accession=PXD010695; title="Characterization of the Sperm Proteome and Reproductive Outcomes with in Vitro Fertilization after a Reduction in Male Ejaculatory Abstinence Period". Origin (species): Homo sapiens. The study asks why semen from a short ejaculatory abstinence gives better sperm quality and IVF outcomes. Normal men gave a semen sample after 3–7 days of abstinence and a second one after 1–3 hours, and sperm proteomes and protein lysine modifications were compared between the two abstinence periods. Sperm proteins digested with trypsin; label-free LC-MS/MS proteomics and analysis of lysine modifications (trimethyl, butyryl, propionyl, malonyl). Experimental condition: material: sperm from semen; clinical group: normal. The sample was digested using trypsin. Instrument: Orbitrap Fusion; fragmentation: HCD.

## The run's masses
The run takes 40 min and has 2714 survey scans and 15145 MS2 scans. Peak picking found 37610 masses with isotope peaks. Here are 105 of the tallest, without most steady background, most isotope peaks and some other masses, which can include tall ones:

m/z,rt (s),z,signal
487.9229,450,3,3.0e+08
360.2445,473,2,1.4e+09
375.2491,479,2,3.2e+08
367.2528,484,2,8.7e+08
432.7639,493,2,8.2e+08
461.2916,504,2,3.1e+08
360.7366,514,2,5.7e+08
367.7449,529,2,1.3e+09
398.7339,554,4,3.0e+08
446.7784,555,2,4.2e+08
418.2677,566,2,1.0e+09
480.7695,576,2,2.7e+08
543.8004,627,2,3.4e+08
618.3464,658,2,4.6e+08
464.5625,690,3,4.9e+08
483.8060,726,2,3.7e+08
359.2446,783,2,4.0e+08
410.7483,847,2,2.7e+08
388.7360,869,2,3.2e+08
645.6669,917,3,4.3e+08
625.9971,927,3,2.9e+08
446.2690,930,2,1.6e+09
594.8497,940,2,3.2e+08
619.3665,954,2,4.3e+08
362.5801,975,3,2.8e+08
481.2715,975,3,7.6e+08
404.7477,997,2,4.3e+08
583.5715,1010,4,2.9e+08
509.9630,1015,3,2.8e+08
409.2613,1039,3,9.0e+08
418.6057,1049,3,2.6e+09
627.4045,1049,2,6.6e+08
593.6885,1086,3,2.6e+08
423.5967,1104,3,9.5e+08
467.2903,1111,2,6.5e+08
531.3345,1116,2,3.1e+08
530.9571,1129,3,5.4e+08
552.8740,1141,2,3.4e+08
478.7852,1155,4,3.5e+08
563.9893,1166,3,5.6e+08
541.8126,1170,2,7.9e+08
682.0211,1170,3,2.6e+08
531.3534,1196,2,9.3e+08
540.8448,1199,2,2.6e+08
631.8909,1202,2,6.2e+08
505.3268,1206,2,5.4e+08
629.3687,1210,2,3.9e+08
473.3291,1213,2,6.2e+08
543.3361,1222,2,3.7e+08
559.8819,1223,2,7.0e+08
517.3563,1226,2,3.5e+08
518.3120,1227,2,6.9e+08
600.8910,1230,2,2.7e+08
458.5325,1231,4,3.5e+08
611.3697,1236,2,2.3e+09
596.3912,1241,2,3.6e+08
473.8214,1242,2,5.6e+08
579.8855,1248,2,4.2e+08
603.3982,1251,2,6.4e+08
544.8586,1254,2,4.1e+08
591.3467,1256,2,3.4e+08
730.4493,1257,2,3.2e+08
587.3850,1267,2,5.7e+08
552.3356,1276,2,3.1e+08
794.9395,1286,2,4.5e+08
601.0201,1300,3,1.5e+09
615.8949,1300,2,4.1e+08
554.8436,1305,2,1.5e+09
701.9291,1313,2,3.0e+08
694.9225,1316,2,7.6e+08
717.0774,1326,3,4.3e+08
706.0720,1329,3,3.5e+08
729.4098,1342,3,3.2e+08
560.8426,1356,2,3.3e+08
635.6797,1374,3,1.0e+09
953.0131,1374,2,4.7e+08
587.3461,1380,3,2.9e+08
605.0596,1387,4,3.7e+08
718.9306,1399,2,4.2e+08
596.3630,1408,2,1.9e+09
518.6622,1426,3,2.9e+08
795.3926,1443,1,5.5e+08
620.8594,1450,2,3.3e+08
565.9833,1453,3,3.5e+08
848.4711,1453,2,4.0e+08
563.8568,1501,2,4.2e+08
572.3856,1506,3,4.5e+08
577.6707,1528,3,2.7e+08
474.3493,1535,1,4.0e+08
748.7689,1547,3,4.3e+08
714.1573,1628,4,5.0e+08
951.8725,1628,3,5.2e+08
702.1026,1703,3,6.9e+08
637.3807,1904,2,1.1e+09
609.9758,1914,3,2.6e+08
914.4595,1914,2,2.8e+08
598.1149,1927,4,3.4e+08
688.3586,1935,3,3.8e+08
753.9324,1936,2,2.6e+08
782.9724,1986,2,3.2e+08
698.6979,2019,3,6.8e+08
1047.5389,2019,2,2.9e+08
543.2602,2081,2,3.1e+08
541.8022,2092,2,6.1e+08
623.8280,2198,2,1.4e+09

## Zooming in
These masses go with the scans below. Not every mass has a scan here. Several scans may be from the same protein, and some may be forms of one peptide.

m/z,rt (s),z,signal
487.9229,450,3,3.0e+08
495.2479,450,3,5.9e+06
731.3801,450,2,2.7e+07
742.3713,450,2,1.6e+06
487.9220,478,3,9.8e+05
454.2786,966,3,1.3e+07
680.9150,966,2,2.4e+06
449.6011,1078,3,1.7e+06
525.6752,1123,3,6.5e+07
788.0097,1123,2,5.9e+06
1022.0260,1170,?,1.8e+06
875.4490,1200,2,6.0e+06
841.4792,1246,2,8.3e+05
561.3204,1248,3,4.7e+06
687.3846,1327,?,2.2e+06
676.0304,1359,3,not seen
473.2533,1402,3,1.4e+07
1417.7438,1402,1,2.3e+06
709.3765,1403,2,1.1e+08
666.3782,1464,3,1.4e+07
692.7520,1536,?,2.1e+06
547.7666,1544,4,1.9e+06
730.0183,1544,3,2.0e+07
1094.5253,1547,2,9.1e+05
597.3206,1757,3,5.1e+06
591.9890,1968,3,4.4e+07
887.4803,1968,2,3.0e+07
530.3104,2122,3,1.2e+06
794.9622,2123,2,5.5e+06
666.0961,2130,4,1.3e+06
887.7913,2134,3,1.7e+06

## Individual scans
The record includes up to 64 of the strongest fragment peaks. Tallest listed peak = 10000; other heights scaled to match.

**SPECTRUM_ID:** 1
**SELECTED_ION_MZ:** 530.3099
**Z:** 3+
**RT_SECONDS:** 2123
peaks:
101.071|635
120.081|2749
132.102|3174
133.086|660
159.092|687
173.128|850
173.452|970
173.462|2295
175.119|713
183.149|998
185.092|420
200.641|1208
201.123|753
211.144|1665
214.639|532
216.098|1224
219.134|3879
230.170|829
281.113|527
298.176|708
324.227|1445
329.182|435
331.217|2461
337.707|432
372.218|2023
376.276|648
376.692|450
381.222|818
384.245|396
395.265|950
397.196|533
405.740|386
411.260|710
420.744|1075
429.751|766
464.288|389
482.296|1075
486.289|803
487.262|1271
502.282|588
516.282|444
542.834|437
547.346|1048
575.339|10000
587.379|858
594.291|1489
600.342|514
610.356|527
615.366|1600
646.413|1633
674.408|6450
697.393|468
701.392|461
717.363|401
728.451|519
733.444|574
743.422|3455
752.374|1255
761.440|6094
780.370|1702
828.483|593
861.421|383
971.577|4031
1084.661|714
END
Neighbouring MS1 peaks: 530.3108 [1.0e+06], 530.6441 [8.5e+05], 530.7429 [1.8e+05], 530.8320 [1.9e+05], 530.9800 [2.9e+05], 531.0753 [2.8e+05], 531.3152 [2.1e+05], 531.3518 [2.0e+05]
Ion assignments: y1 +L = 132.102; y2 +S = 219.134; y8 = 828.483; b1 +(+229.16)-T = 331.217; b3 +PF = 575.339; b4 +V = 674.408; b5 +S = 761.440; b7 +PL = 971.577; b8 +L = 1084.661; y2-H2O = 201.123; y3-H2O = 329.182; b5-H2O = 743.422; a3 = 547.346; a4 = 646.413; a5 = 733.444; int PL-CO = 183.149; int SP = 185.092; int PL = 211.144; int SQ = 216.098; int SPL = 298.176; int PLL = 324.227; int PLLA = 395.265; int SPLL = 411.260; int PLLAS = 482.296; int PLLASQ = 610.356; Q immonium = 101.071; F immonium = 120.081; intact tag = 230.170
Leading candidate: (+229.16)-TPFVSPLLASQSL
ID confidence: very strong, 99%

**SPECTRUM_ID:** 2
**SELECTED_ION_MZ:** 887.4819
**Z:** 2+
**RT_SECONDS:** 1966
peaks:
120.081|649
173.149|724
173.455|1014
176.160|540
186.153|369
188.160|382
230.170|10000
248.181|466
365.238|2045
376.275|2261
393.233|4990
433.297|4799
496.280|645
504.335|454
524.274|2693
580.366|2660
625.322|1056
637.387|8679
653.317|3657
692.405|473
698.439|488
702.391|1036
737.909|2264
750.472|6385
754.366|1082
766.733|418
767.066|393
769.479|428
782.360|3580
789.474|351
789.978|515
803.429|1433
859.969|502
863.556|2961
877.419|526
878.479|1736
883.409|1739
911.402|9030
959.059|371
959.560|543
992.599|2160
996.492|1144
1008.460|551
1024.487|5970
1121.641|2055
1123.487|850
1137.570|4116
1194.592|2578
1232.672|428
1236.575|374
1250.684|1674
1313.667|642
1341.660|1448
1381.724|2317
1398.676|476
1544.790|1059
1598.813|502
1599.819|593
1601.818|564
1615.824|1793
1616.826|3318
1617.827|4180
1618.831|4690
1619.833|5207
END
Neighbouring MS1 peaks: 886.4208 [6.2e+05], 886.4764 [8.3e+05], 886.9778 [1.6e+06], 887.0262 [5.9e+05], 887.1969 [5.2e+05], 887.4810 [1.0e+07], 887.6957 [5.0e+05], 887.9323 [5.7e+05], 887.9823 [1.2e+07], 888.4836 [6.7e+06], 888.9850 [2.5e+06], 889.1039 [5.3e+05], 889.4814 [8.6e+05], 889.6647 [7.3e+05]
Ion assignments: y1 +K(+229.16) = 376.275; y2 +G = 433.297; y3 +F = 580.366; y4 +G = 637.387; y5 +L = 750.472; y6 +I = 863.556; y7 +E = 992.599; y8 +E = 1121.641; y9 +E = 1250.684; y10 +M = 1381.724; b1 +(+229.16)-Y = 393.233; b2 +M = 524.274; b3 +E = 653.317; b4 +E = 782.360; b5 +E = 911.402; b6 +I = 1024.487; b7 +L = 1137.570; b8 +G = 1194.592; b9 +F = 1341.660; b10 +G = 1398.676; y9-H2O = 1232.672; a1 = 365.238; a2 = 496.280; a3 = 625.322; a4 = 754.366; a5 = 883.409; a6 = 996.492; a9 = 1313.667; precursor-H2O^2 = 878.479; F immonium = 120.081; intact tag = 230.170
Leading candidate: (+229.16)-YMEEEILGFGK(+229.16)
ID confidence: very strong, 99%
Probably mixed in: (+229.16)-LK(+229.16)EAQNTC(+57.02)AMLTTFNEIDMSNIQEMR (4+, m/z 887.44): y7 = 877.419; y8 = 1008.460; y9 = 1123.487; y10 = 1236.575

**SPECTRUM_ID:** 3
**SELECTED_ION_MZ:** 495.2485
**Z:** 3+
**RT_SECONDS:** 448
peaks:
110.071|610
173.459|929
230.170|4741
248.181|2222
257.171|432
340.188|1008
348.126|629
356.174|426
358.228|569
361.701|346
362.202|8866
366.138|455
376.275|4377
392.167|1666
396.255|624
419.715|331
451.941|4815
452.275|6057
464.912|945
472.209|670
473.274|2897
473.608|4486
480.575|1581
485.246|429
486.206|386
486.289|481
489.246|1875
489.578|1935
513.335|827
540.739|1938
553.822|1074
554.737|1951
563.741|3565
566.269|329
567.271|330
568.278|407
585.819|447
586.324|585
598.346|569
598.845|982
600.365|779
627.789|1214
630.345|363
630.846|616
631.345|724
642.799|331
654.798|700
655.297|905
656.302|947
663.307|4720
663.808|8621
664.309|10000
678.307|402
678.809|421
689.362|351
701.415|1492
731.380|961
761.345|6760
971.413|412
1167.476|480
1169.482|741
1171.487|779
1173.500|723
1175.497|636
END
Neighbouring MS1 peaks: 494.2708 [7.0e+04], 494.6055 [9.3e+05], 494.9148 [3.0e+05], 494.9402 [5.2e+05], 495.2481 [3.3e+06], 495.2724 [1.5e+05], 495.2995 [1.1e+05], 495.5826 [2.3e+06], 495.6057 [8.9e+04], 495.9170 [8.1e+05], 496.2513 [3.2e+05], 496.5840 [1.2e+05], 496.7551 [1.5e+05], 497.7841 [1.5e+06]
Ion assignments: y1 +K(+229.16) = 376.275; y2 +H = 513.335; y2^2 = 257.171; y3 +S = 600.365; y4 +T = 701.415; y5^2 +D(+21.98) = 419.715; b1 +(+229.16)-Q = 358.228; b2 +Q = 486.289; b6 = 971.413; b7^2 +H = 554.737; precursor-H2O^3 = 489.246; precursor-NH3^3 = 489.578; H immonium = 110.071; intact tag = 230.170
Leading candidate: (+229.16)-QQC(+57.02)DTSHK(+229.16) with a sodium ion in place of a proton (+21.982 Da); the site is not settled
ID confidence: weak, 40%

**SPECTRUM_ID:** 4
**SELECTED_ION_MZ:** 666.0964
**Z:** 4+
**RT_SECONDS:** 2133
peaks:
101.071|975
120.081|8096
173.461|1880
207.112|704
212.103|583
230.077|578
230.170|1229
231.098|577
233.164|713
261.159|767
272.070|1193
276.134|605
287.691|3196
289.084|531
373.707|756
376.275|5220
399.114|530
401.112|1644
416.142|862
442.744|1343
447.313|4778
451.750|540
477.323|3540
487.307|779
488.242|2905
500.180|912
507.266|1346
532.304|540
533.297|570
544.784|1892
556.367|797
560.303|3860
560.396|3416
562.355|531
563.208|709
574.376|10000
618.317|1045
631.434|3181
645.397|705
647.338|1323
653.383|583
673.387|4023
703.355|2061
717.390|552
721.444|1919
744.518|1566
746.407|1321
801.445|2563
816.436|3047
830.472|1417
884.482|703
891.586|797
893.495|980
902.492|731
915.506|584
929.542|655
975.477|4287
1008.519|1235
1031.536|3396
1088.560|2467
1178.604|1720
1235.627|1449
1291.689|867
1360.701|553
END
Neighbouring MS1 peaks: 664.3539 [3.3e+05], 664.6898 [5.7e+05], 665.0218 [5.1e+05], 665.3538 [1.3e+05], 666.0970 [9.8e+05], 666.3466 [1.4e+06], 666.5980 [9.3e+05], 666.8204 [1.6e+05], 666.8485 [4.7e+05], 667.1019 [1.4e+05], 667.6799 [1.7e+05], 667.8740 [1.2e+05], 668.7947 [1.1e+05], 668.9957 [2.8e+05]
Ion assignments: y1 +K(+229.16) = 376.275; y2 +T = 477.323; y3 +P = 574.376; y3^2 = 287.691; y4 +F = 721.444; y6 +GD = 893.495; y7 +D = 1008.519; b3 +(+229.16)-SGW = 560.303; b4 +L = 673.387; b5 +Q = 801.445; b6 +T = 902.492; b7 +E = 1031.536; b8 +F = 1178.604; b9 +L = 1291.689; y3-H2O = 556.367; b6-H2O = 884.482; b10-H2O = 1360.701; a3 = 532.304; a4 = 645.397; int TE = 231.098; int FL-CO = 233.164; int FL = 261.159; int FQ = 276.134; int QDGD = 416.142; Q immonium = 101.071; F immonium = 120.081; intact tag = 230.170
Leading candidate: (+229.16)-SGWLQTEFLSFQDGDFPTK(+229.16)
ID confidence: very strong, 99%

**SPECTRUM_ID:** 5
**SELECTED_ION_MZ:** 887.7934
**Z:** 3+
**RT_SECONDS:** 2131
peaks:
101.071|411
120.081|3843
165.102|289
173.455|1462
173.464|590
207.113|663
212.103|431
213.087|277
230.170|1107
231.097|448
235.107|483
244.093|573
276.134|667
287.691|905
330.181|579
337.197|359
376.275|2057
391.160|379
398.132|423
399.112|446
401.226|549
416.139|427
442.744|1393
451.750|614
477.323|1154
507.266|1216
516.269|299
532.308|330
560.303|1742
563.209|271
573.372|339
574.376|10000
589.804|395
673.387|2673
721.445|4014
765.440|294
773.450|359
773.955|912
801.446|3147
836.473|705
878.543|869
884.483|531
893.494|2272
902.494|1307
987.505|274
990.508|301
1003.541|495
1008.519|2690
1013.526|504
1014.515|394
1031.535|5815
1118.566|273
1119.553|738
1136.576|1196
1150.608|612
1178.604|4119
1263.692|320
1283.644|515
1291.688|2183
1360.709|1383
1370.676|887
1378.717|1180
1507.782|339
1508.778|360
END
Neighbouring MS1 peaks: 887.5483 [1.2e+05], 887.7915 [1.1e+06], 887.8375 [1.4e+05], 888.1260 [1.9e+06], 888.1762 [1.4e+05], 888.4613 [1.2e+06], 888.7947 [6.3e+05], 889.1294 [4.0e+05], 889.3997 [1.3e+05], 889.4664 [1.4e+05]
The same neutral mass as scan 4, in a different charge state and at about the same time. The peaks in common include that scan's b9, y1, y2, y3, y3^2, y4, y6 and y7.
Ion assignments: y1 +K(+229.16) = 376.275; y2 +T = 477.323; y3 +P = 574.376; y3^2 = 287.691; y4 +F = 721.445; y5 +D = 836.473; y6 +G = 893.494; y7 +D = 1008.519; y8 +Q = 1136.576; y9 +F = 1283.644; y10 +S = 1370.676; b3 +(+229.16)-SGW = 560.303; b4 +L = 673.387; b5 +Q = 801.446; b6 +T = 902.494; b7 +E = 1031.535; b8 +F = 1178.604; b9 +L = 1291.688; b10 +S = 1378.717; y7-H2O = 990.508; y8-H2O = 1118.566; y8-NH3 = 1119.553; b6-H2O = 884.483; b7-H2O = 1013.526; b7-NH3 = 1014.515; b10-H2O = 1360.709; b11-H2O = 1507.782; a3 = 532.308; a5 = 773.450; a7 = 1003.541; a8 = 1150.608; a9 = 1263.692; int SF-CO = 207.113; int TE-H2O = 213.087; int TE = 231.097; int SF = 235.107; int QD = 244.093; int FQ = 276.134; int FQD = 391.160; int QDGD = 416.139; Q immonium = 101.071; F immonium = 120.081; intact tag = 230.170; b11-H2O isotope = 1508.778
Leading candidate: (+229.16)-SGWLQTEFLSFQDGDFPTK(+229.16)
ID confidence: very strong, 99%

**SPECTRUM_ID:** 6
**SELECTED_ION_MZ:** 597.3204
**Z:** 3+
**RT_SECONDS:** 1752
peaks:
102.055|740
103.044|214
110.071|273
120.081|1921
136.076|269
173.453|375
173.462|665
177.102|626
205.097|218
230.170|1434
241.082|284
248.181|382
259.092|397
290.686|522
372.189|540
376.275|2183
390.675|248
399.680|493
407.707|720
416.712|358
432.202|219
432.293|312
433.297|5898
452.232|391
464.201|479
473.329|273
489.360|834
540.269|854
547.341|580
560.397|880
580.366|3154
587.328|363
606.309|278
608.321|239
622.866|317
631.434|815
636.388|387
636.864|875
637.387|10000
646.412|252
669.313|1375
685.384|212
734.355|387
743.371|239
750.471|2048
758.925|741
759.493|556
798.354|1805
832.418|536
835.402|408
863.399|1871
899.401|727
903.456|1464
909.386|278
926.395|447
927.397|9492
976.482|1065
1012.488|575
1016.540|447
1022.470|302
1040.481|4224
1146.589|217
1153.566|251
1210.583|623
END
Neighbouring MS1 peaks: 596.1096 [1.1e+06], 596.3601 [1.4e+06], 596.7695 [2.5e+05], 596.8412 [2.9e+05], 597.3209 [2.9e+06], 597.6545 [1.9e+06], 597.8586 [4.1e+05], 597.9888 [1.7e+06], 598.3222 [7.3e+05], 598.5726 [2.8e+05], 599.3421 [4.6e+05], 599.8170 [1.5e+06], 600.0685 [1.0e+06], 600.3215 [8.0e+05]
Compared with scan 2, the neutral mass is about 15.99 Da heavier. Recurring here: that scan's y1, y2, y3, y4 and y5. Moved by the same mass: scan 2's b2 to 540.269, b3 to 669.313, b4 to 798.354, b5 to 927.397, b6 to 1040.481.
Ion assignments: y1 +K(+229.16) = 376.275; y2 +G = 433.297; y3 +F = 580.366; y3^2 = 290.686; y4 +G = 637.387; y5 +L = 750.471; b2 +(+229.16)-YM(+15.99) = 540.269; b3 +E = 669.313; b4 +E = 798.354; b5 +E = 927.397; b6 +I = 1040.481; b7 +L = 1153.566; b8 +G = 1210.583; b4-CH4SO = 734.355; b5-CH4SO = 863.399; b5-H2O = 909.386; b6-CH4SO = 976.482; b6-H2O = 1022.470; b8-CH4SO = 1146.589; a5 = 899.401; a6 = 1012.488; int GF-CO = 177.102; int GF = 205.097; int EE-H2O = 241.082; int EE = 259.092; E immonium = 102.055; F immonium = 120.081; Y immonium = 136.076; intact tag = 230.170
Leading candidate: (+229.16)-YM(+15.99)EEEILGFGK(+229.16)
ID confidence: very strong, 99%

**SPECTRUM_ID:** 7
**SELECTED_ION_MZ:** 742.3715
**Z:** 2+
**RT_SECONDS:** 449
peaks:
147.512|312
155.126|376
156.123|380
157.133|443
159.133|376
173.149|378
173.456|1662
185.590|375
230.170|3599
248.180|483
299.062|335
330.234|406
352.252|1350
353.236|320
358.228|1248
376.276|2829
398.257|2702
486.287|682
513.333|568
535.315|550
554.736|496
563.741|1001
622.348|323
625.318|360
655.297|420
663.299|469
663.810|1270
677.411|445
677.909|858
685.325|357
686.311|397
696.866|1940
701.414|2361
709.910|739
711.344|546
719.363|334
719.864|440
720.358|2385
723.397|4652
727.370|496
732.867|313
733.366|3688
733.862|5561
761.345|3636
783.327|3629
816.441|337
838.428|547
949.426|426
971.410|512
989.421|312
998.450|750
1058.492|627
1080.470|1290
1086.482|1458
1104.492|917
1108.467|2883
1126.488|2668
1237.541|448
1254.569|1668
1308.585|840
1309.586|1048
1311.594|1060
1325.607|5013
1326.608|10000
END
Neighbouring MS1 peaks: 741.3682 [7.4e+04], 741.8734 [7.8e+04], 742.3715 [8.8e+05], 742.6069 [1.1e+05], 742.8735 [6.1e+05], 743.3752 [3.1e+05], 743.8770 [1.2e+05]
Ion assignments: y1 +K(+229.16) = 376.276; y2 +H = 513.333; y4 +TS = 701.414; y5 +D(+21.98) = 838.428; y6 +C(+57.02) = 998.450; b1 +(+229.16)-Q = 358.228; b2 +Q = 486.287; b4 +C(+57.02)D(+21.98) = 783.327; b6 +TS = 971.410; b7 +H = 1108.467; b7^2 = 554.736; a1 = 330.234; a7 = 1080.470; precursor-H2O^2 = 733.366; precursor-NH3^2 = 733.862; intact tag = 230.170
Leading candidate: (+229.16)-QQC(+57.02)DTSHK(+229.16) with a sodium ion in place of a proton (+21.982 Da) (unlocalised)
ID confidence: strong, 90%

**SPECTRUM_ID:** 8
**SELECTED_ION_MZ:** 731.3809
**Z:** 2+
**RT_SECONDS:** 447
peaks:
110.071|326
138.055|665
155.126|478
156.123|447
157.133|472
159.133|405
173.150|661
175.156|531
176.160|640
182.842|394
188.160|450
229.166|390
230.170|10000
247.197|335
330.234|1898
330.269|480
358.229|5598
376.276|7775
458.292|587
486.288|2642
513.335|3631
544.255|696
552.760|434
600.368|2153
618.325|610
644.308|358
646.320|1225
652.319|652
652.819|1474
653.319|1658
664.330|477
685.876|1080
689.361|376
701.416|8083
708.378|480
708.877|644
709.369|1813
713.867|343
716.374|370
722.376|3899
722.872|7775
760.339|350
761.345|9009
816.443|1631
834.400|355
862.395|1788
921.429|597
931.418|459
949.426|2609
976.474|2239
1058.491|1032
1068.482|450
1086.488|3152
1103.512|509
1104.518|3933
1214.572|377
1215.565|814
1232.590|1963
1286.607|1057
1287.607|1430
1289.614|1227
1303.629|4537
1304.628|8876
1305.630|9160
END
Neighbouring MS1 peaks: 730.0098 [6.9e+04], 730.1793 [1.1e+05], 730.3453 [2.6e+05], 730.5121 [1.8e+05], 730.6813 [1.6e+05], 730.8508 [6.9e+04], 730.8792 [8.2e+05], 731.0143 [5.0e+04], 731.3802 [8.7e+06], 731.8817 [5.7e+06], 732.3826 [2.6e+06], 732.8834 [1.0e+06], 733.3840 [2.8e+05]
Against scan 7, this peptide measures about 21.98 Da lighter. Recurring here: scan 7's b1, b2, y1, y2 and y4. Moved by the same mass: scan 7's b4 to 761.345, b6 to 949.426, b7 to 1086.488, y5 to 816.443, y6 to 976.474.
Ion assignments: y1 +K(+229.16) = 376.276; y2 +H = 513.335; y3 +S = 600.368; y4 +T = 701.416; y5 +D = 816.443; y6 +C(+57.02) = 976.474; b1 +(+229.16)-Q = 358.229; b2 +Q = 486.288; b3 +C(+57.02) = 646.320; b4 +D = 761.345; b5 +T = 862.395; b6 +S = 949.426; b7 +H = 1086.488; y7-NH3^2 = 544.255; b6-H2O = 931.418; b7-H2O = 1068.482; a1 = 330.234; a2 = 458.292; a3 = 618.325; a5 = 834.400; a6 = 921.429; a7 = 1058.491; precursor-H2O^2 = 722.376; precursor-NH3^2 = 722.872; H immonium = 110.071; intact tag = 230.170
Leading candidate: (+229.16)-QQC(+57.02)DTSHK(+229.16)
ID confidence: very strong, 99%

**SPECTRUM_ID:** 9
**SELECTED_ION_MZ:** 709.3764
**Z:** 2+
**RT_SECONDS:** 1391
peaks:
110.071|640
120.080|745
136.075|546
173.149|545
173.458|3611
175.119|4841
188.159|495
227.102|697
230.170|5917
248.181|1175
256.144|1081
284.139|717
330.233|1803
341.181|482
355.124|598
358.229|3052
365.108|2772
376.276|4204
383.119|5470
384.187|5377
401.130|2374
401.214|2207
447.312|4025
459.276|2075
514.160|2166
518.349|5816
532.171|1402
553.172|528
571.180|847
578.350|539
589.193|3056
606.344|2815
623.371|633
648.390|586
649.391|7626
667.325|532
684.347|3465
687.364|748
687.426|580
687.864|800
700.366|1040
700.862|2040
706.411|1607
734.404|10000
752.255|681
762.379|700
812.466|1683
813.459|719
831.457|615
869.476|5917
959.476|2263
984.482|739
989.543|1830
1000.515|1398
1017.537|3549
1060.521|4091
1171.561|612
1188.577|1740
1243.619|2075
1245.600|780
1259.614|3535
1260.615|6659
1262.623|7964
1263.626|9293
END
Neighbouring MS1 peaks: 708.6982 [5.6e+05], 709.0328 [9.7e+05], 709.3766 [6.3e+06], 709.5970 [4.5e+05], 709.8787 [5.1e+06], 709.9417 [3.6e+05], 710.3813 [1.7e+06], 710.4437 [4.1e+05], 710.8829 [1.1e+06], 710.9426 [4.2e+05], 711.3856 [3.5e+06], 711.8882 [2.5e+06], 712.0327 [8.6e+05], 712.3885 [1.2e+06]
Ion assignments: y1 +R = 175.119; y3 +PE = 401.214; y5 +PW = 684.347; y7 +FQ = 959.476; y8 +T = 1060.521; b1 +(+229.16)-Q = 358.229; b2 +T = 459.276; b3 +F = 606.344; b4 +Q = 734.404; b5 +P = 831.457; b6 +W = 1017.537; y3-NH3 = 384.187; y5-NH3 = 667.325; b6-NH3 = 1000.515; a1 = 330.233; a3 = 578.350; a4 = 706.411; a6 = 989.543; precursor-H2O^2 = 700.366; precursor-NH3^2 = 700.862; F immonium = 120.080; intact tag = 230.170
Leading candidate: (+229.16)-QTFQPWPER
ID confidence: very strong, 99%

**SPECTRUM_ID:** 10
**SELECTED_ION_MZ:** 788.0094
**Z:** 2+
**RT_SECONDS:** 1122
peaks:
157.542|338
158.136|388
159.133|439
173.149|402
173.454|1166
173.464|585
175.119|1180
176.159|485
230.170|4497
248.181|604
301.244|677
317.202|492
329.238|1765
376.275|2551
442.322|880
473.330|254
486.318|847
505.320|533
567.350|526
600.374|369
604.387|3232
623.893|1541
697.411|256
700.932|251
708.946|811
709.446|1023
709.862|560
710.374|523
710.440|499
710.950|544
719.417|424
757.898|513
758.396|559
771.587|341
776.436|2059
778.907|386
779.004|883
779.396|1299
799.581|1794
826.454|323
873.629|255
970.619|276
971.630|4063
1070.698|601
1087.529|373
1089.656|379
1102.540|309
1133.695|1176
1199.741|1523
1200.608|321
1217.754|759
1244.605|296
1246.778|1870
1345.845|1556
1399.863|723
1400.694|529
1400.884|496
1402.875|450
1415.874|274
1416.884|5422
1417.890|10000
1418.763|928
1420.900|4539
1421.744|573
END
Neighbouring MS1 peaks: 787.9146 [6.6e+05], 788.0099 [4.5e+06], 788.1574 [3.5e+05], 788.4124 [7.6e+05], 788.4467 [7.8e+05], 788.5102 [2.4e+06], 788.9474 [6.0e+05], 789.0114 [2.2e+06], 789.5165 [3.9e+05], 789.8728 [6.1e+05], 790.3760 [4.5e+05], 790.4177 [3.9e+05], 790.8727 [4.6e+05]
Ion assignments: y1 +K(+229.16) = 376.275; y2 +E = 505.320; y3 +V = 604.387; y4 +D = 719.417; y5 +G = 776.436; y6 +K(+229.16) = 1133.695; y6^2 = 567.350; y7 +L = 1246.778; y7^2 = 623.893; b1 +(+229.16)-V = 329.238; b2 +L = 442.322; b3 +K(+229.16) = 799.581; b5 +GD = 971.630; b5^2 = 486.318; b6 +V = 1070.698; b7 +E = 1199.741; b7^2 = 600.374; a1 = 301.244; a3 = 771.587; precursor-H2O^2 = 779.004; intact tag = 230.170
Leading candidate: (+229.16)-VLK(+229.16)GDVEK(+229.16)
ID confidence: very strong, 99%

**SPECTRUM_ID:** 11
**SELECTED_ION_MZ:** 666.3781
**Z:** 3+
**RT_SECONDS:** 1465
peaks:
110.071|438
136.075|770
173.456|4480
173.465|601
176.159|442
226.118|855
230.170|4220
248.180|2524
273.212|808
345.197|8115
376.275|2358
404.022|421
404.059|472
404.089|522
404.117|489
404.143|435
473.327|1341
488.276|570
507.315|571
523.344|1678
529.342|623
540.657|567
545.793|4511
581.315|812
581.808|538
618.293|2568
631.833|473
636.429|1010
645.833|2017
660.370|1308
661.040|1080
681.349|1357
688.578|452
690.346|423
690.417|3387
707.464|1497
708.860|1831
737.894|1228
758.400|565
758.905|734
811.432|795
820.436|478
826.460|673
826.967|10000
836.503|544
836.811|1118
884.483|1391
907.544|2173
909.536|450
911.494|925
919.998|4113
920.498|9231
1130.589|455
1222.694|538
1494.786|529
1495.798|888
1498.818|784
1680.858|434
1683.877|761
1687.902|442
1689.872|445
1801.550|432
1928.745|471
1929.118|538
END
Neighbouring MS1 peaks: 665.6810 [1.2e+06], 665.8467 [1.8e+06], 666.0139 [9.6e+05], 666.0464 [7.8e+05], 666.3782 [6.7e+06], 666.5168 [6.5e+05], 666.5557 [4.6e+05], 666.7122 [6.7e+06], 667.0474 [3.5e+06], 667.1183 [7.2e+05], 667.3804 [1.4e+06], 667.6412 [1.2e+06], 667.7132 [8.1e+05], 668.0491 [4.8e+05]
Ion assignments: y1 +K(+229.16) = 376.275; y2 +F = 523.344; y3 +L = 636.429; y4 +A = 707.464; y5 +E = 836.503; y6 +A = 907.544; y8^2 +K(+229.16)D = 690.417; y11^2 +GTD = 826.967; b1 +(+229.16)-N(+0.98) = 345.197; b4 +GTD = 618.293; b5^2 +K(+229.16) = 488.276; b6^2 +D = 545.793; b7^2 +A = 581.315; b8^2 +E = 645.833; b9^2 +A = 681.349; b10^2 +L = 737.894; b11^2 +F = 811.432; precursor-H2O^3 = 660.370; intact tag = 230.170
Leading candidate: (+229.16)-N(+0.98)GTDK(+229.16)DAEALFK(+229.16)
ID confidence: very strong, 99%

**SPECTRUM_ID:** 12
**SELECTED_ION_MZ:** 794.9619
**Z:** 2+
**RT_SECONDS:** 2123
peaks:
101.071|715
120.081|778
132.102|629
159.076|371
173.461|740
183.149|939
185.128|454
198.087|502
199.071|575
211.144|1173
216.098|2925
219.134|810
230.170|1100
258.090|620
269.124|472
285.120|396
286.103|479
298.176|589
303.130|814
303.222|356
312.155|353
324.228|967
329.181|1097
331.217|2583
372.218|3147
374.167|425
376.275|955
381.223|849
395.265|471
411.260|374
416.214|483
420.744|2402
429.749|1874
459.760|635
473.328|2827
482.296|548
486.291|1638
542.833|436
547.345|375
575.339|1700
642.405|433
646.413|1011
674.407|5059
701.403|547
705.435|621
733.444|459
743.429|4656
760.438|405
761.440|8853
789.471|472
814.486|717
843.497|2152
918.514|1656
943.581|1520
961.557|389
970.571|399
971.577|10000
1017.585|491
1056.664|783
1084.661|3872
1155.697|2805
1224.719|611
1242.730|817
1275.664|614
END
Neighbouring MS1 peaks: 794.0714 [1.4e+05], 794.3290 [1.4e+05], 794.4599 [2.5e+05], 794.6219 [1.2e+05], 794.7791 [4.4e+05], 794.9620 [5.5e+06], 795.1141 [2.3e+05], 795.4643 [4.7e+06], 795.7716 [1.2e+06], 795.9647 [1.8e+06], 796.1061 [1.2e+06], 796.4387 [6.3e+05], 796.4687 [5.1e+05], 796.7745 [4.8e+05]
The same neutral mass as scan 1, at another charge and at about the same time. Shared peaks include that scan's b1, b3, b4, b5, b7, b8, y1 and y2.
Ion assignments: y1 +L = 132.102; y2 +S = 219.134; b1 +(+229.16)-T = 331.217; b3 +PF = 575.339; b4 +V = 674.407; b5 +S = 761.440; b7 +PL = 971.577; b8 +L = 1084.661; b9 +A = 1155.697; b10 +S = 1242.730; y3-H2O = 329.181; y4-H2O = 416.214; b5-H2O = 743.429; b10-H2O = 1224.719; a1 = 303.222; a3 = 547.345; a4 = 646.413; a5 = 733.444; a7 = 943.581; a8 = 1056.664; int AS = 159.076; int PL-CO = 183.149; int LA = 185.128; int SQ-H2O = 198.087; int PL = 211.144; int SQ = 216.098; int SQS-H2O = 285.120; int SPL = 298.176; int SQS = 303.130; int PLL = 324.228; int ASQS = 374.167; int PLLA = 395.265; int SPLL = 411.260; int PLLAS = 482.296; Q immonium = 101.071; F immonium = 120.081; intact tag = 230.170
Leading candidate: (+229.16)-TPFVSPLLASQSL
ID confidence: very strong, 99%

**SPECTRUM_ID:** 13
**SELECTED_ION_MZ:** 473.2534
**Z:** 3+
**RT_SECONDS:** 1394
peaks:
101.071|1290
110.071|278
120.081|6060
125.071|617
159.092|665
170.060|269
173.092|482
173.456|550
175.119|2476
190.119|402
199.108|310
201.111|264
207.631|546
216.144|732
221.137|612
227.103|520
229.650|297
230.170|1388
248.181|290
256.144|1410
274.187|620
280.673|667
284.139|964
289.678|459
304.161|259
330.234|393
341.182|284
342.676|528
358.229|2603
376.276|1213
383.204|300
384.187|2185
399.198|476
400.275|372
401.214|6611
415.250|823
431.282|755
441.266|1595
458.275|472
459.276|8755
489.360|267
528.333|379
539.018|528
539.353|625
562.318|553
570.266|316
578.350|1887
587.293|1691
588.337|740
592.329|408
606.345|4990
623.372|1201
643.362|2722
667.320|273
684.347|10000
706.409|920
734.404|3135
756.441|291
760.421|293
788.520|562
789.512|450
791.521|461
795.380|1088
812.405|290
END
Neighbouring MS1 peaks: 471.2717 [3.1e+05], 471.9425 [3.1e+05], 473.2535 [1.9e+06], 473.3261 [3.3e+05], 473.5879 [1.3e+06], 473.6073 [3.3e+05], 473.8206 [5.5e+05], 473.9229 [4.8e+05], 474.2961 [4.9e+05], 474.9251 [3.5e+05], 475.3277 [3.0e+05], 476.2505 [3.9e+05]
The same neutral mass as scan 9, at another charge and at about the same time. Shared peaks include scan 9's b1, b2, b3, b4, y1, y3 and y5.
Ion assignments: y1 +R = 175.119; y2 +E = 304.161; y3 +P = 401.214; y3^2 = 201.111; y4 +W = 587.293; y5 +P = 684.347; y5^2 = 342.676; y6 +Q = 812.405; b1 +(+229.16)-Q = 358.229; b2 +T = 459.276; b3 +F = 606.345; b4 +Q = 734.404; y3-H2O = 383.204; y3-NH3 = 384.187; y4-NH3 = 570.266; y5-NH3 = 667.320; y6-NH3 = 795.380; b2-H2O = 441.266; b3-H2O = 588.337; a1 = 330.234; a2 = 431.282; a3 = 578.350; a4 = 706.409; int PE-CO = 199.108; int PE = 227.103; int PW-CO = 256.144; int PW = 284.139; Q immonium = 101.071; F immonium = 120.081; W immonium = 159.092; intact tag = 230.170
Leading candidate: (+229.16)-QTFQPWPER
ID confidence: very strong, 99%

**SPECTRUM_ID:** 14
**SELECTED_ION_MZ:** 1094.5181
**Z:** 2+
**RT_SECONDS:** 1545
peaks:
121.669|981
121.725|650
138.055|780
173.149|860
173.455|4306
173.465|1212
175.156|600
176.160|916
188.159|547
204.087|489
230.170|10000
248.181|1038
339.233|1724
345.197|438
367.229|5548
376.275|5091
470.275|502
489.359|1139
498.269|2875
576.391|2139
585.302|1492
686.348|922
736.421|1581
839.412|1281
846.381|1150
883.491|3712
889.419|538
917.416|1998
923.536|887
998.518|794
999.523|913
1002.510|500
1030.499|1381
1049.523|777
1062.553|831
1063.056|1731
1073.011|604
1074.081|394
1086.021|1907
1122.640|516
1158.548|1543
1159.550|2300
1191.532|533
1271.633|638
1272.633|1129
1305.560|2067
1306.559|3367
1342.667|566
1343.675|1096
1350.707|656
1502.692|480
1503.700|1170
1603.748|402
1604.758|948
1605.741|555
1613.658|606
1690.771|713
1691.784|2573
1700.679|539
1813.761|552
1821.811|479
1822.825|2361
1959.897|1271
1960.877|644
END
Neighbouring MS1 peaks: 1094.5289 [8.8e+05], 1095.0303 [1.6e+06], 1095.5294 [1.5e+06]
Ion assignments: y1 +K(+229.16) = 376.275; y2 +L = 489.359; y3 +S = 576.391; y4 +C(+57.02) = 736.421; y5 +F = 883.491; y6 +D = 998.518; y7 +C(+57.02) = 1158.548; y8 +L = 1271.633; y9 +A = 1342.667; y10 +C(+57.02) = 1502.692; y11 +T = 1603.748; y12 +S = 1690.771; y13 +M = 1821.811; b1 +(+229.16)-H = 367.229; b2 +M = 498.269; b3 +S = 585.302; b4 +T = 686.348; b5 +C(+57.02) = 846.381; b6 +A = 917.416; b7 +L = 1030.499; b9 +C(+57.02)D = 1305.560; a1 = 339.233; a2 = 470.275; a6 = 889.419; a7 = 1002.510; intact tag = 230.170; y6 isotope = 999.523
Leading candidate: (+229.16)-HMSTC(+57.02)ALC(+57.02)DFC(+57.02)SLK(+229.16)
ID confidence: strong, 90%

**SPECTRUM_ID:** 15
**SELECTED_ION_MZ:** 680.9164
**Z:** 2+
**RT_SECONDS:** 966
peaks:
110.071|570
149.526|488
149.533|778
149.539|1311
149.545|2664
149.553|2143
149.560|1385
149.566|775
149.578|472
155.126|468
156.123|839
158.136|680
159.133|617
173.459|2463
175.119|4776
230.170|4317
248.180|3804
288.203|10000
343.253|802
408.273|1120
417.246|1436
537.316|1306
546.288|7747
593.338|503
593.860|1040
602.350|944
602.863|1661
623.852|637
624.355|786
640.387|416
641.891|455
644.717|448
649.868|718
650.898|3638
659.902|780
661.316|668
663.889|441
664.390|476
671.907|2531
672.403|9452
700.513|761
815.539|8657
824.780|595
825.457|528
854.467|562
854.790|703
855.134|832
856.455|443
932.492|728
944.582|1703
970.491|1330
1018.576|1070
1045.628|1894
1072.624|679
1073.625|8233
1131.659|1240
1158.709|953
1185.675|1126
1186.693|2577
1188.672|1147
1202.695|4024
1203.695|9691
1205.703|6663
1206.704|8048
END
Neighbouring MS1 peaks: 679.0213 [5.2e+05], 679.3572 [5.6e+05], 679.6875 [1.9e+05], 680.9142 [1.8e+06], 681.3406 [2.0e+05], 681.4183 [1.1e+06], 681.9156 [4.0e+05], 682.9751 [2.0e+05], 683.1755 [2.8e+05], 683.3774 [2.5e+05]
Ion assignments: y1 +R = 175.119; y2 +I = 288.203; y3 +E = 417.246; y4 +E = 546.288; y5 +D = 661.316; y6 +K(+229.16) = 1018.576; b1 +(+229.16)-L = 343.253; b2 +K(+229.16) = 700.513; b3 +D = 815.539; b4 +E = 944.582; b5 +E = 1073.625; b5^2 = 537.316; b6^2 +I = 593.860; a5 = 1045.628; precursor-H2O^2 = 671.907; precursor-NH3^2 = 672.403; intact tag = 230.170
Leading candidate: (+229.16)-LK(+229.16)DEEIR
ID confidence: very strong, 99%

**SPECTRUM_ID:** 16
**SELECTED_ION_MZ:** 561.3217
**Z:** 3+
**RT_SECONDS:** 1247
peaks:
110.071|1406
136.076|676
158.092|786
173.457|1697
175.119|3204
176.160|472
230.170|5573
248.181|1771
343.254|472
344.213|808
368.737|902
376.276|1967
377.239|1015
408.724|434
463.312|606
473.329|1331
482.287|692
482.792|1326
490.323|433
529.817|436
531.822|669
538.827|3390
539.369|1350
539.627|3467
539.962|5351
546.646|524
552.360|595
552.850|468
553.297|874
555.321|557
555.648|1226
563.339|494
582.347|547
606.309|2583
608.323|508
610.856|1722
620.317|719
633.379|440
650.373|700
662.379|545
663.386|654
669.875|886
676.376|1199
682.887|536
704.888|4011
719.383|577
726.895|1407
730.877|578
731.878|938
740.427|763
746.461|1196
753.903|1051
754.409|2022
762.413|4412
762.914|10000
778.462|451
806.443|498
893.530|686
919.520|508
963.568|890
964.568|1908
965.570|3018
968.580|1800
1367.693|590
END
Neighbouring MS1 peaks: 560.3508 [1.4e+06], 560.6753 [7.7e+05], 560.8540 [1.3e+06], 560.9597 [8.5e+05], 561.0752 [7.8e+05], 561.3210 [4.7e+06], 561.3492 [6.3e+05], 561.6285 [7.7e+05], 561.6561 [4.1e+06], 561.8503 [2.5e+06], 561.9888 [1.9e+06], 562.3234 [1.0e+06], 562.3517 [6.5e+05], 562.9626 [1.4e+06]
Ion assignments: y1 +R = 175.119; y6 = 620.317; y7 +V = 719.383; y8^2 +K(+229.16) = 538.827; y10^2 +FD = 669.875; b1 +(+229.16)-N = 344.213; b3 +FD = 606.309; b4 +K(+229.16) = 963.568; b4^2 = 482.287; b5^2 +V = 531.822; b6^2 +T = 582.347; b7^2 +G = 610.856; b8^2 +M = 676.376; b9^2 +G = 704.888; y1-NH3 = 158.092; y8-H2O^2 = 529.817; precursor-H2O^3 = 555.321; precursor-NH3^3 = 555.648; intact tag = 230.170
Leading candidate: (+229.16)-NFDK(+229.16)VTGMGVR
ID confidence: very strong, 99%

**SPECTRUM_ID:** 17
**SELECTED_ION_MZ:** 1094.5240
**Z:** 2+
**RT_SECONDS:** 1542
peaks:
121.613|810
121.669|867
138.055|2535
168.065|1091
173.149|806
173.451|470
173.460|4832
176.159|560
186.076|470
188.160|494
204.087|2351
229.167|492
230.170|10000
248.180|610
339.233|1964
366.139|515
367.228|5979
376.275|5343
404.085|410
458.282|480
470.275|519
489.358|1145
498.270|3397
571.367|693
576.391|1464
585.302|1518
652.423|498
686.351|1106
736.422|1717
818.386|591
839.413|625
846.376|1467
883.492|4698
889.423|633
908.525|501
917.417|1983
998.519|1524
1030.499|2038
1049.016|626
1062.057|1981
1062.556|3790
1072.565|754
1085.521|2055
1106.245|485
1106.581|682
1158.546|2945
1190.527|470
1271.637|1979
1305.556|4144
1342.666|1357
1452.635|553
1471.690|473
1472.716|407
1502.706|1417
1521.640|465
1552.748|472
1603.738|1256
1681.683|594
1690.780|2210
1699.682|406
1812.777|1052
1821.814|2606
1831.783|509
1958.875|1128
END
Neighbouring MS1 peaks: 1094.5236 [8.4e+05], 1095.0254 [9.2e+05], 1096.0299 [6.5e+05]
The same precursor as scan 14 and at about the same time. The peaks in common include scan 14's y6, y7, y8, y9, y10, y11, y12 and y13.
Ion assignments: y1 +K(+229.16) = 376.275; y2 +L = 489.358; y3 +S = 576.391; y4 +C(+57.02) = 736.422; y5 +F = 883.492; y6 +D = 998.519; y7 +C(+57.02) = 1158.546; y8 +L = 1271.637; y9 +A = 1342.666; y10 +C(+57.02) = 1502.706; y11 +T = 1603.738; y12 +S = 1690.780; y13 +M = 1821.814; b1 +(+229.16)-H = 367.228; b2 +M = 498.270; b3 +S = 585.302; b4 +T = 686.351; b5 +C(+57.02) = 846.376; b6 +A = 917.417; b7 +L = 1030.499; b8 +C(+57.02) = 1190.527; b9 +D = 1305.556; b10 +F = 1452.635; b12 +C(+57.02)S = 1699.682; b13 +L = 1812.777; b12-H2O = 1681.683; a1 = 339.233; a2 = 470.275; a5 = 818.386; a6 = 889.423; precursor-H2O^2 = 1085.521; intact tag = 230.170
Leading candidate: (+229.16)-HMSTC(+57.02)ALC(+57.02)DFC(+57.02)SLK(+229.16)
ID confidence: very strong, 99%

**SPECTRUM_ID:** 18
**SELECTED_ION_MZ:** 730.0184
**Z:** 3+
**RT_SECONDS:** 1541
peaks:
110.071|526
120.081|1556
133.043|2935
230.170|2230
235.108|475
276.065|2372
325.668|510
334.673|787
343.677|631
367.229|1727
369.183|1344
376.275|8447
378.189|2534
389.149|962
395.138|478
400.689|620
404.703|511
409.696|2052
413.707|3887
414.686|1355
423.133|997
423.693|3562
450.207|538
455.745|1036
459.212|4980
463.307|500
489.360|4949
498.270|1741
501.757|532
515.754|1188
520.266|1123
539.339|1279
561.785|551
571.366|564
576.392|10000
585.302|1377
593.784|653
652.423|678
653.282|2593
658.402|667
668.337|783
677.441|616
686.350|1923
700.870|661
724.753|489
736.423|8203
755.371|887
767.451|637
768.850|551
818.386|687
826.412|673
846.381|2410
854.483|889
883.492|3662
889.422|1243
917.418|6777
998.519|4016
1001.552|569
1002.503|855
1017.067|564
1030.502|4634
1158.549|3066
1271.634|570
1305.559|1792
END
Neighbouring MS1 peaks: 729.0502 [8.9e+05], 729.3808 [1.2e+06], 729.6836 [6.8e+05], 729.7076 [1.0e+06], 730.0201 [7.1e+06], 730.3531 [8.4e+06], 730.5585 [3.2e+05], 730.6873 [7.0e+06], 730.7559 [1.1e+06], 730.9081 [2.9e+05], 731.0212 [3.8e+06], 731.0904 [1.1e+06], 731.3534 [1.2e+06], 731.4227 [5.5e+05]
Same neutral mass as scan 17, at another charge and at about the same time. Shared peaks include that scan's y1, y2, y3, y4, y5, y6, y7 and y8.
Ion assignments: y1 +K(+229.16) = 376.275; y2 +L = 489.360; y3 +S = 576.392; y4 +C(+57.02) = 736.423; y5 +F = 883.492; y6 +D = 998.519; y7 +C(+57.02) = 1158.549; y8 +L = 1271.634; b1 +(+229.16)-H = 367.229; b2 +M = 498.270; b3 +S = 585.302; b4 +T = 686.350; b4^2 = 343.677; b5 +C(+57.02) = 846.381; b5^2 = 423.693; b6 +A = 917.418; b6^2 = 459.212; b7 +L = 1030.502; b7^2 = 515.754; b9 +C(+57.02)D = 1305.559; b9^2 = 653.282; b4-H2O = 668.337; b4-H2O^2 = 334.673; b5-H2O^2 = 414.686; b6-H2O^2 = 450.207; a5 = 818.386; a6 = 889.422; a7 = 1002.503; int C(+57.02)D = 276.065; int LC(+57.02)D = 389.149; int FC(+57.02)S = 395.138; int C(+57.02)DF = 423.133; H immonium = 110.071; F immonium = 120.081; C(cam) immonium = 133.043; intact tag = 230.170
Leading candidate: (+229.16)-HMSTC(+57.02)ALC(+57.02)DFC(+57.02)SLK(+229.16)
ID confidence: very strong, 99%

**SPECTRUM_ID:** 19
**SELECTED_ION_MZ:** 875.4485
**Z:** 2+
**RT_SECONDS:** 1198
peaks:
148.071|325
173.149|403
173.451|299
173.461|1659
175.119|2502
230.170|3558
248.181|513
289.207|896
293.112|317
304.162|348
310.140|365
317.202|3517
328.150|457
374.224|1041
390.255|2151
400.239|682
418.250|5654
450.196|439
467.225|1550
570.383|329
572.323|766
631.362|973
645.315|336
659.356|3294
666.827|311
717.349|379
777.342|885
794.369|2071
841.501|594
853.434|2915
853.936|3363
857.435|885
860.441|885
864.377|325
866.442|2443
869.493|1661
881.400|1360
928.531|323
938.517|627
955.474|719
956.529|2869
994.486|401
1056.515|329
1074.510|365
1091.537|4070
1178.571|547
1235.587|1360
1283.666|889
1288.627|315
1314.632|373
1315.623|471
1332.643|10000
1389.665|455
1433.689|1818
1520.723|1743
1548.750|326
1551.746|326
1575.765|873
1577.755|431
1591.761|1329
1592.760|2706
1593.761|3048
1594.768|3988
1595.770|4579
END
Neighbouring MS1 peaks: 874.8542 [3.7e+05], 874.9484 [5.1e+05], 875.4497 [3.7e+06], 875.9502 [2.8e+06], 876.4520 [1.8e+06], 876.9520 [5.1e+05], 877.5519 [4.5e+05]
Ion assignments: y1 +R = 175.119; y2 +E = 304.162; y3 +Y = 467.225; y6 +PTE = 794.369; y7 +S = 881.400; y8 +L = 994.486; y9 +P = 1091.537; y10 +S = 1178.571; y11 +G = 1235.587; y12 +P = 1332.643; y12^2 = 666.827; y13 +T = 1433.689; y13^2 = 717.349; b1 +(+229.16)-S = 317.202; b2 +T = 418.250; b4 +PG = 572.323; b5 +S = 659.356; b7 +PL = 869.493; b8 +S = 956.529; b11 +PTE = 1283.666; b13 +YE = 1575.765; y3-NH3 = 450.196; y6-NH3 = 777.342; y7-NH3 = 864.377; y9-NH3 = 1074.510; y12-H2O = 1314.632; y12-NH3 = 1315.623; b2-H2O = 400.239; b8-H2O = 938.517; a1 = 289.207; a2 = 390.255; a5 = 631.362; a7 = 841.501; a8 = 928.531; precursor-H2O^2 = 866.442; int EY = 293.112; int PTE-H2O = 310.140; int PTE = 328.150; intact tag = 230.170
Leading candidate: (+229.16)-STPGSPLSPTEYER
ID confidence: very strong, 99%

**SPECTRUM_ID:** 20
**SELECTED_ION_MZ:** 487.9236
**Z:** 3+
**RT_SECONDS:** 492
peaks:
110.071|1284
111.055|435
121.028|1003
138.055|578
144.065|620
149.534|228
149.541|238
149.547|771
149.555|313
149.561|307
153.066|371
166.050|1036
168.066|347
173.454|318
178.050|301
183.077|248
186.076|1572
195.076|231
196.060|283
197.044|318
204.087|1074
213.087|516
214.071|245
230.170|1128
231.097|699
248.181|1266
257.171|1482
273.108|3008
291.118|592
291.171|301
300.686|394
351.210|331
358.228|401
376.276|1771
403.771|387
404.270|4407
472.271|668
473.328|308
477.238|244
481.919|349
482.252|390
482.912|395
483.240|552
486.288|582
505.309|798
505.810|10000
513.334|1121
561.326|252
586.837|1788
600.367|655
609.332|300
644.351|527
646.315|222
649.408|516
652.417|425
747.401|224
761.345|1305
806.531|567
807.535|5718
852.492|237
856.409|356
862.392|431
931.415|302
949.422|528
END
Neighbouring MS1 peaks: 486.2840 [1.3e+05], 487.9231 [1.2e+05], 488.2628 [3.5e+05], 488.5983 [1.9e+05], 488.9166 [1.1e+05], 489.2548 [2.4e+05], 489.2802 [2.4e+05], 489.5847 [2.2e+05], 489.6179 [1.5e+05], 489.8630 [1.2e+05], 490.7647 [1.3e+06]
The same neutral mass as scan 8, at another charge. Shared peaks include scan 8's b2, b3, b4, b5, b6, y1, y2 and y3.
Ion assignments: y1 +K(+229.16) = 376.276; y2 +H = 513.334; y2^2 = 257.171; y3 +S = 600.367; y3^2 = 300.686; y4^2 +T = 351.210; b1 +(+229.16)-Q = 358.228; b2 +Q = 486.288; b3 +C(+57.02) = 646.315; b4 +D = 761.345; b5 +T = 862.392; b6 +S = 949.422; b6-H2O = 931.415; precursor-H2O^3 = 481.919; precursor-NH3^3 = 482.252; H immonium = 110.071; intact tag = 230.170
Leading candidate: (+229.16)-QQC(+57.02)DTSHK(+229.16)
ID confidence: very strong, 99%

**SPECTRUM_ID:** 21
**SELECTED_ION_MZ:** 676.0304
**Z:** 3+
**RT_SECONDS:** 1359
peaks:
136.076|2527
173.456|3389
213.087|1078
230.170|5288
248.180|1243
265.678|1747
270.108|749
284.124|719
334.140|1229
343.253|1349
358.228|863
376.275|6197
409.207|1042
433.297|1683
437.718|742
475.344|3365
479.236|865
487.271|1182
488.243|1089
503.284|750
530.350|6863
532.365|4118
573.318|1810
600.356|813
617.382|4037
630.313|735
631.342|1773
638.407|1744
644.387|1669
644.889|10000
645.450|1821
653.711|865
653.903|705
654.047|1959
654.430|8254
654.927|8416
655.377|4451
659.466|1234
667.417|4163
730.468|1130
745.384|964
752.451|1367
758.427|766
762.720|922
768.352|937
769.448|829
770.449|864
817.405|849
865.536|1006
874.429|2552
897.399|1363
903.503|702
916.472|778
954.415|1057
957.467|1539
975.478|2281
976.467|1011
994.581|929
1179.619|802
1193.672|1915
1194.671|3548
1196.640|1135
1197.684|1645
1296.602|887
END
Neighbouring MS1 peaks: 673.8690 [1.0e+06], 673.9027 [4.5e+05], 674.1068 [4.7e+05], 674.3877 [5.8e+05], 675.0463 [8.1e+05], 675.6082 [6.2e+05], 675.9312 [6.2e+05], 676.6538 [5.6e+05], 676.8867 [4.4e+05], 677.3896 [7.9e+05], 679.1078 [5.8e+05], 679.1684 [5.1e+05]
Ion assignments: y1 +K(+229.16) = 376.275; y2 +G = 433.297; y3 +P = 530.350; y3^2 = 265.678; y4 +S = 617.382; y5 +L = 730.468; b2 +(+229.16)-C(+57.02)L = 503.284; b3 +Q = 631.342; b4 +N = 745.384; b5 +E = 874.429; b6 +T = 975.478; b9 +YSA = 1296.602; y4-NH3 = 600.356; b6-H2O = 957.467; Y immonium = 136.076; intact tag = 230.170
Leading candidate: (+229.16)-C(+57.02)LQNETYSALSPGK(+229.16)
ID confidence: very strong, 98%
Probably mixed in: (+229.16)-QEISAAFK(+229.16) (2+, m/z 676.40): b2 = 487.271; y5 = 752.451; b5 = 758.427; y6 = 865.536; y7 = 994.581

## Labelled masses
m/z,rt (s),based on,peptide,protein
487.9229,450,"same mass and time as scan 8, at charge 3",(+229.16)-QQC(+57.02)DTSHK(+229.16),ACRBP
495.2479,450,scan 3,(+229.16)-QQC(+57.02)DTSHK(+229.16) + a sodium ion in place of a proton (+21.982 Da) (site open) (only a guess),"ACRBP, if the peptide is right"
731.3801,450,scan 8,(+229.16)-QQC(+57.02)DTSHK(+229.16),ACRBP
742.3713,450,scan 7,(+229.16)-QQC(+57.02)DTSHK(+229.16) + a sodium ion in place of a proton (+21.982 Da) (site open),ACRBP
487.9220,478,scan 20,(+229.16)-QQC(+57.02)DTSHK(+229.16),ACRBP
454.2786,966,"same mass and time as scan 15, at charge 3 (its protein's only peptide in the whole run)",(+229.16)-LK(+229.16)DEEIR,CUL2 (rests on one peptide)
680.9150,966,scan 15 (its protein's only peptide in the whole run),(+229.16)-LK(+229.16)DEEIR,CUL2 (rests on one peptide)
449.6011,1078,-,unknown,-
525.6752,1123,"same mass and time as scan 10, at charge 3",(+229.16)-VLK(+229.16)GDVEK(+229.16),ACTR2
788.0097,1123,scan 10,(+229.16)-VLK(+229.16)GDVEK(+229.16),ACTR2
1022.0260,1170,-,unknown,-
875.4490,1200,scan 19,(+229.16)-STPGSPLSPTEYER,ACRBP
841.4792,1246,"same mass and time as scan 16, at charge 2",(+229.16)-NFDK(+229.16)VTGMGVR,CASP7
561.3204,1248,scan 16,(+229.16)-NFDK(+229.16)VTGMGVR,CASP7
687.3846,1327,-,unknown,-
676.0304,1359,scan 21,(+229.16)-C(+57.02)LQNETYSALSPGK(+229.16),ACRBP
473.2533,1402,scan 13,(+229.16)-QTFQPWPER,ACRBP
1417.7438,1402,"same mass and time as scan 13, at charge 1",(+229.16)-QTFQPWPER,ACRBP
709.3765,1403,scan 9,(+229.16)-QTFQPWPER,ACRBP
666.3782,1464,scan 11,(+229.16)-N(+0.98)GTDK(+229.16)DAEALFK(+229.16),CASP7
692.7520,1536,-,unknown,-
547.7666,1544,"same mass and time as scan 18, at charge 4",(+229.16)-HMSTC(+57.02)ALC(+57.02)DFC(+57.02)SLK(+229.16),ACRBP
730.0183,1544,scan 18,(+229.16)-HMSTC(+57.02)ALC(+57.02)DFC(+57.02)SLK(+229.16),ACRBP
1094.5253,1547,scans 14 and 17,(+229.16)-HMSTC(+57.02)ALC(+57.02)DFC(+57.02)SLK(+229.16),ACRBP
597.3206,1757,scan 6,(+229.16)-YM(+15.99)EEEILGFGK(+229.16),ACRBP
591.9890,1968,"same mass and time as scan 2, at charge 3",(+229.16)-YMEEEILGFGK(+229.16),ACRBP
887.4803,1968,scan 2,(+229.16)-YMEEEILGFGK(+229.16),ACRBP
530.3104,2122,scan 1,(+229.16)-TPFVSPLLASQSL,ACRBP
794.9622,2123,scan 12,(+229.16)-TPFVSPLLASQSL,ACRBP
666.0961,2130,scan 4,(+229.16)-SGWLQTEFLSFQDGDFPTK(+229.16),ACRBP
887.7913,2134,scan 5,(+229.16)-SGWLQTEFLSFQDGDFPTK(+229.16),ACRBP

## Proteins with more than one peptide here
- Scans 1, 2, 4, 5, 6, 7, 8, 9, 12, 13, 14, 17, 18, 19, 20 and 21: 8 peptides of Acrosin-binding protein (ACRBP, Q8NEB7). These scans cover residues 32-45, 163-171, 348-358, 368-381, 394-414, 457-475 and 509-522 of its 543 residues. Scan 3 may belong here too.
- Scans 11 and 16: 2 peptides of Caspase-7 (CASP7, P55210). These scans cover residues 77-99 of its 303 residues.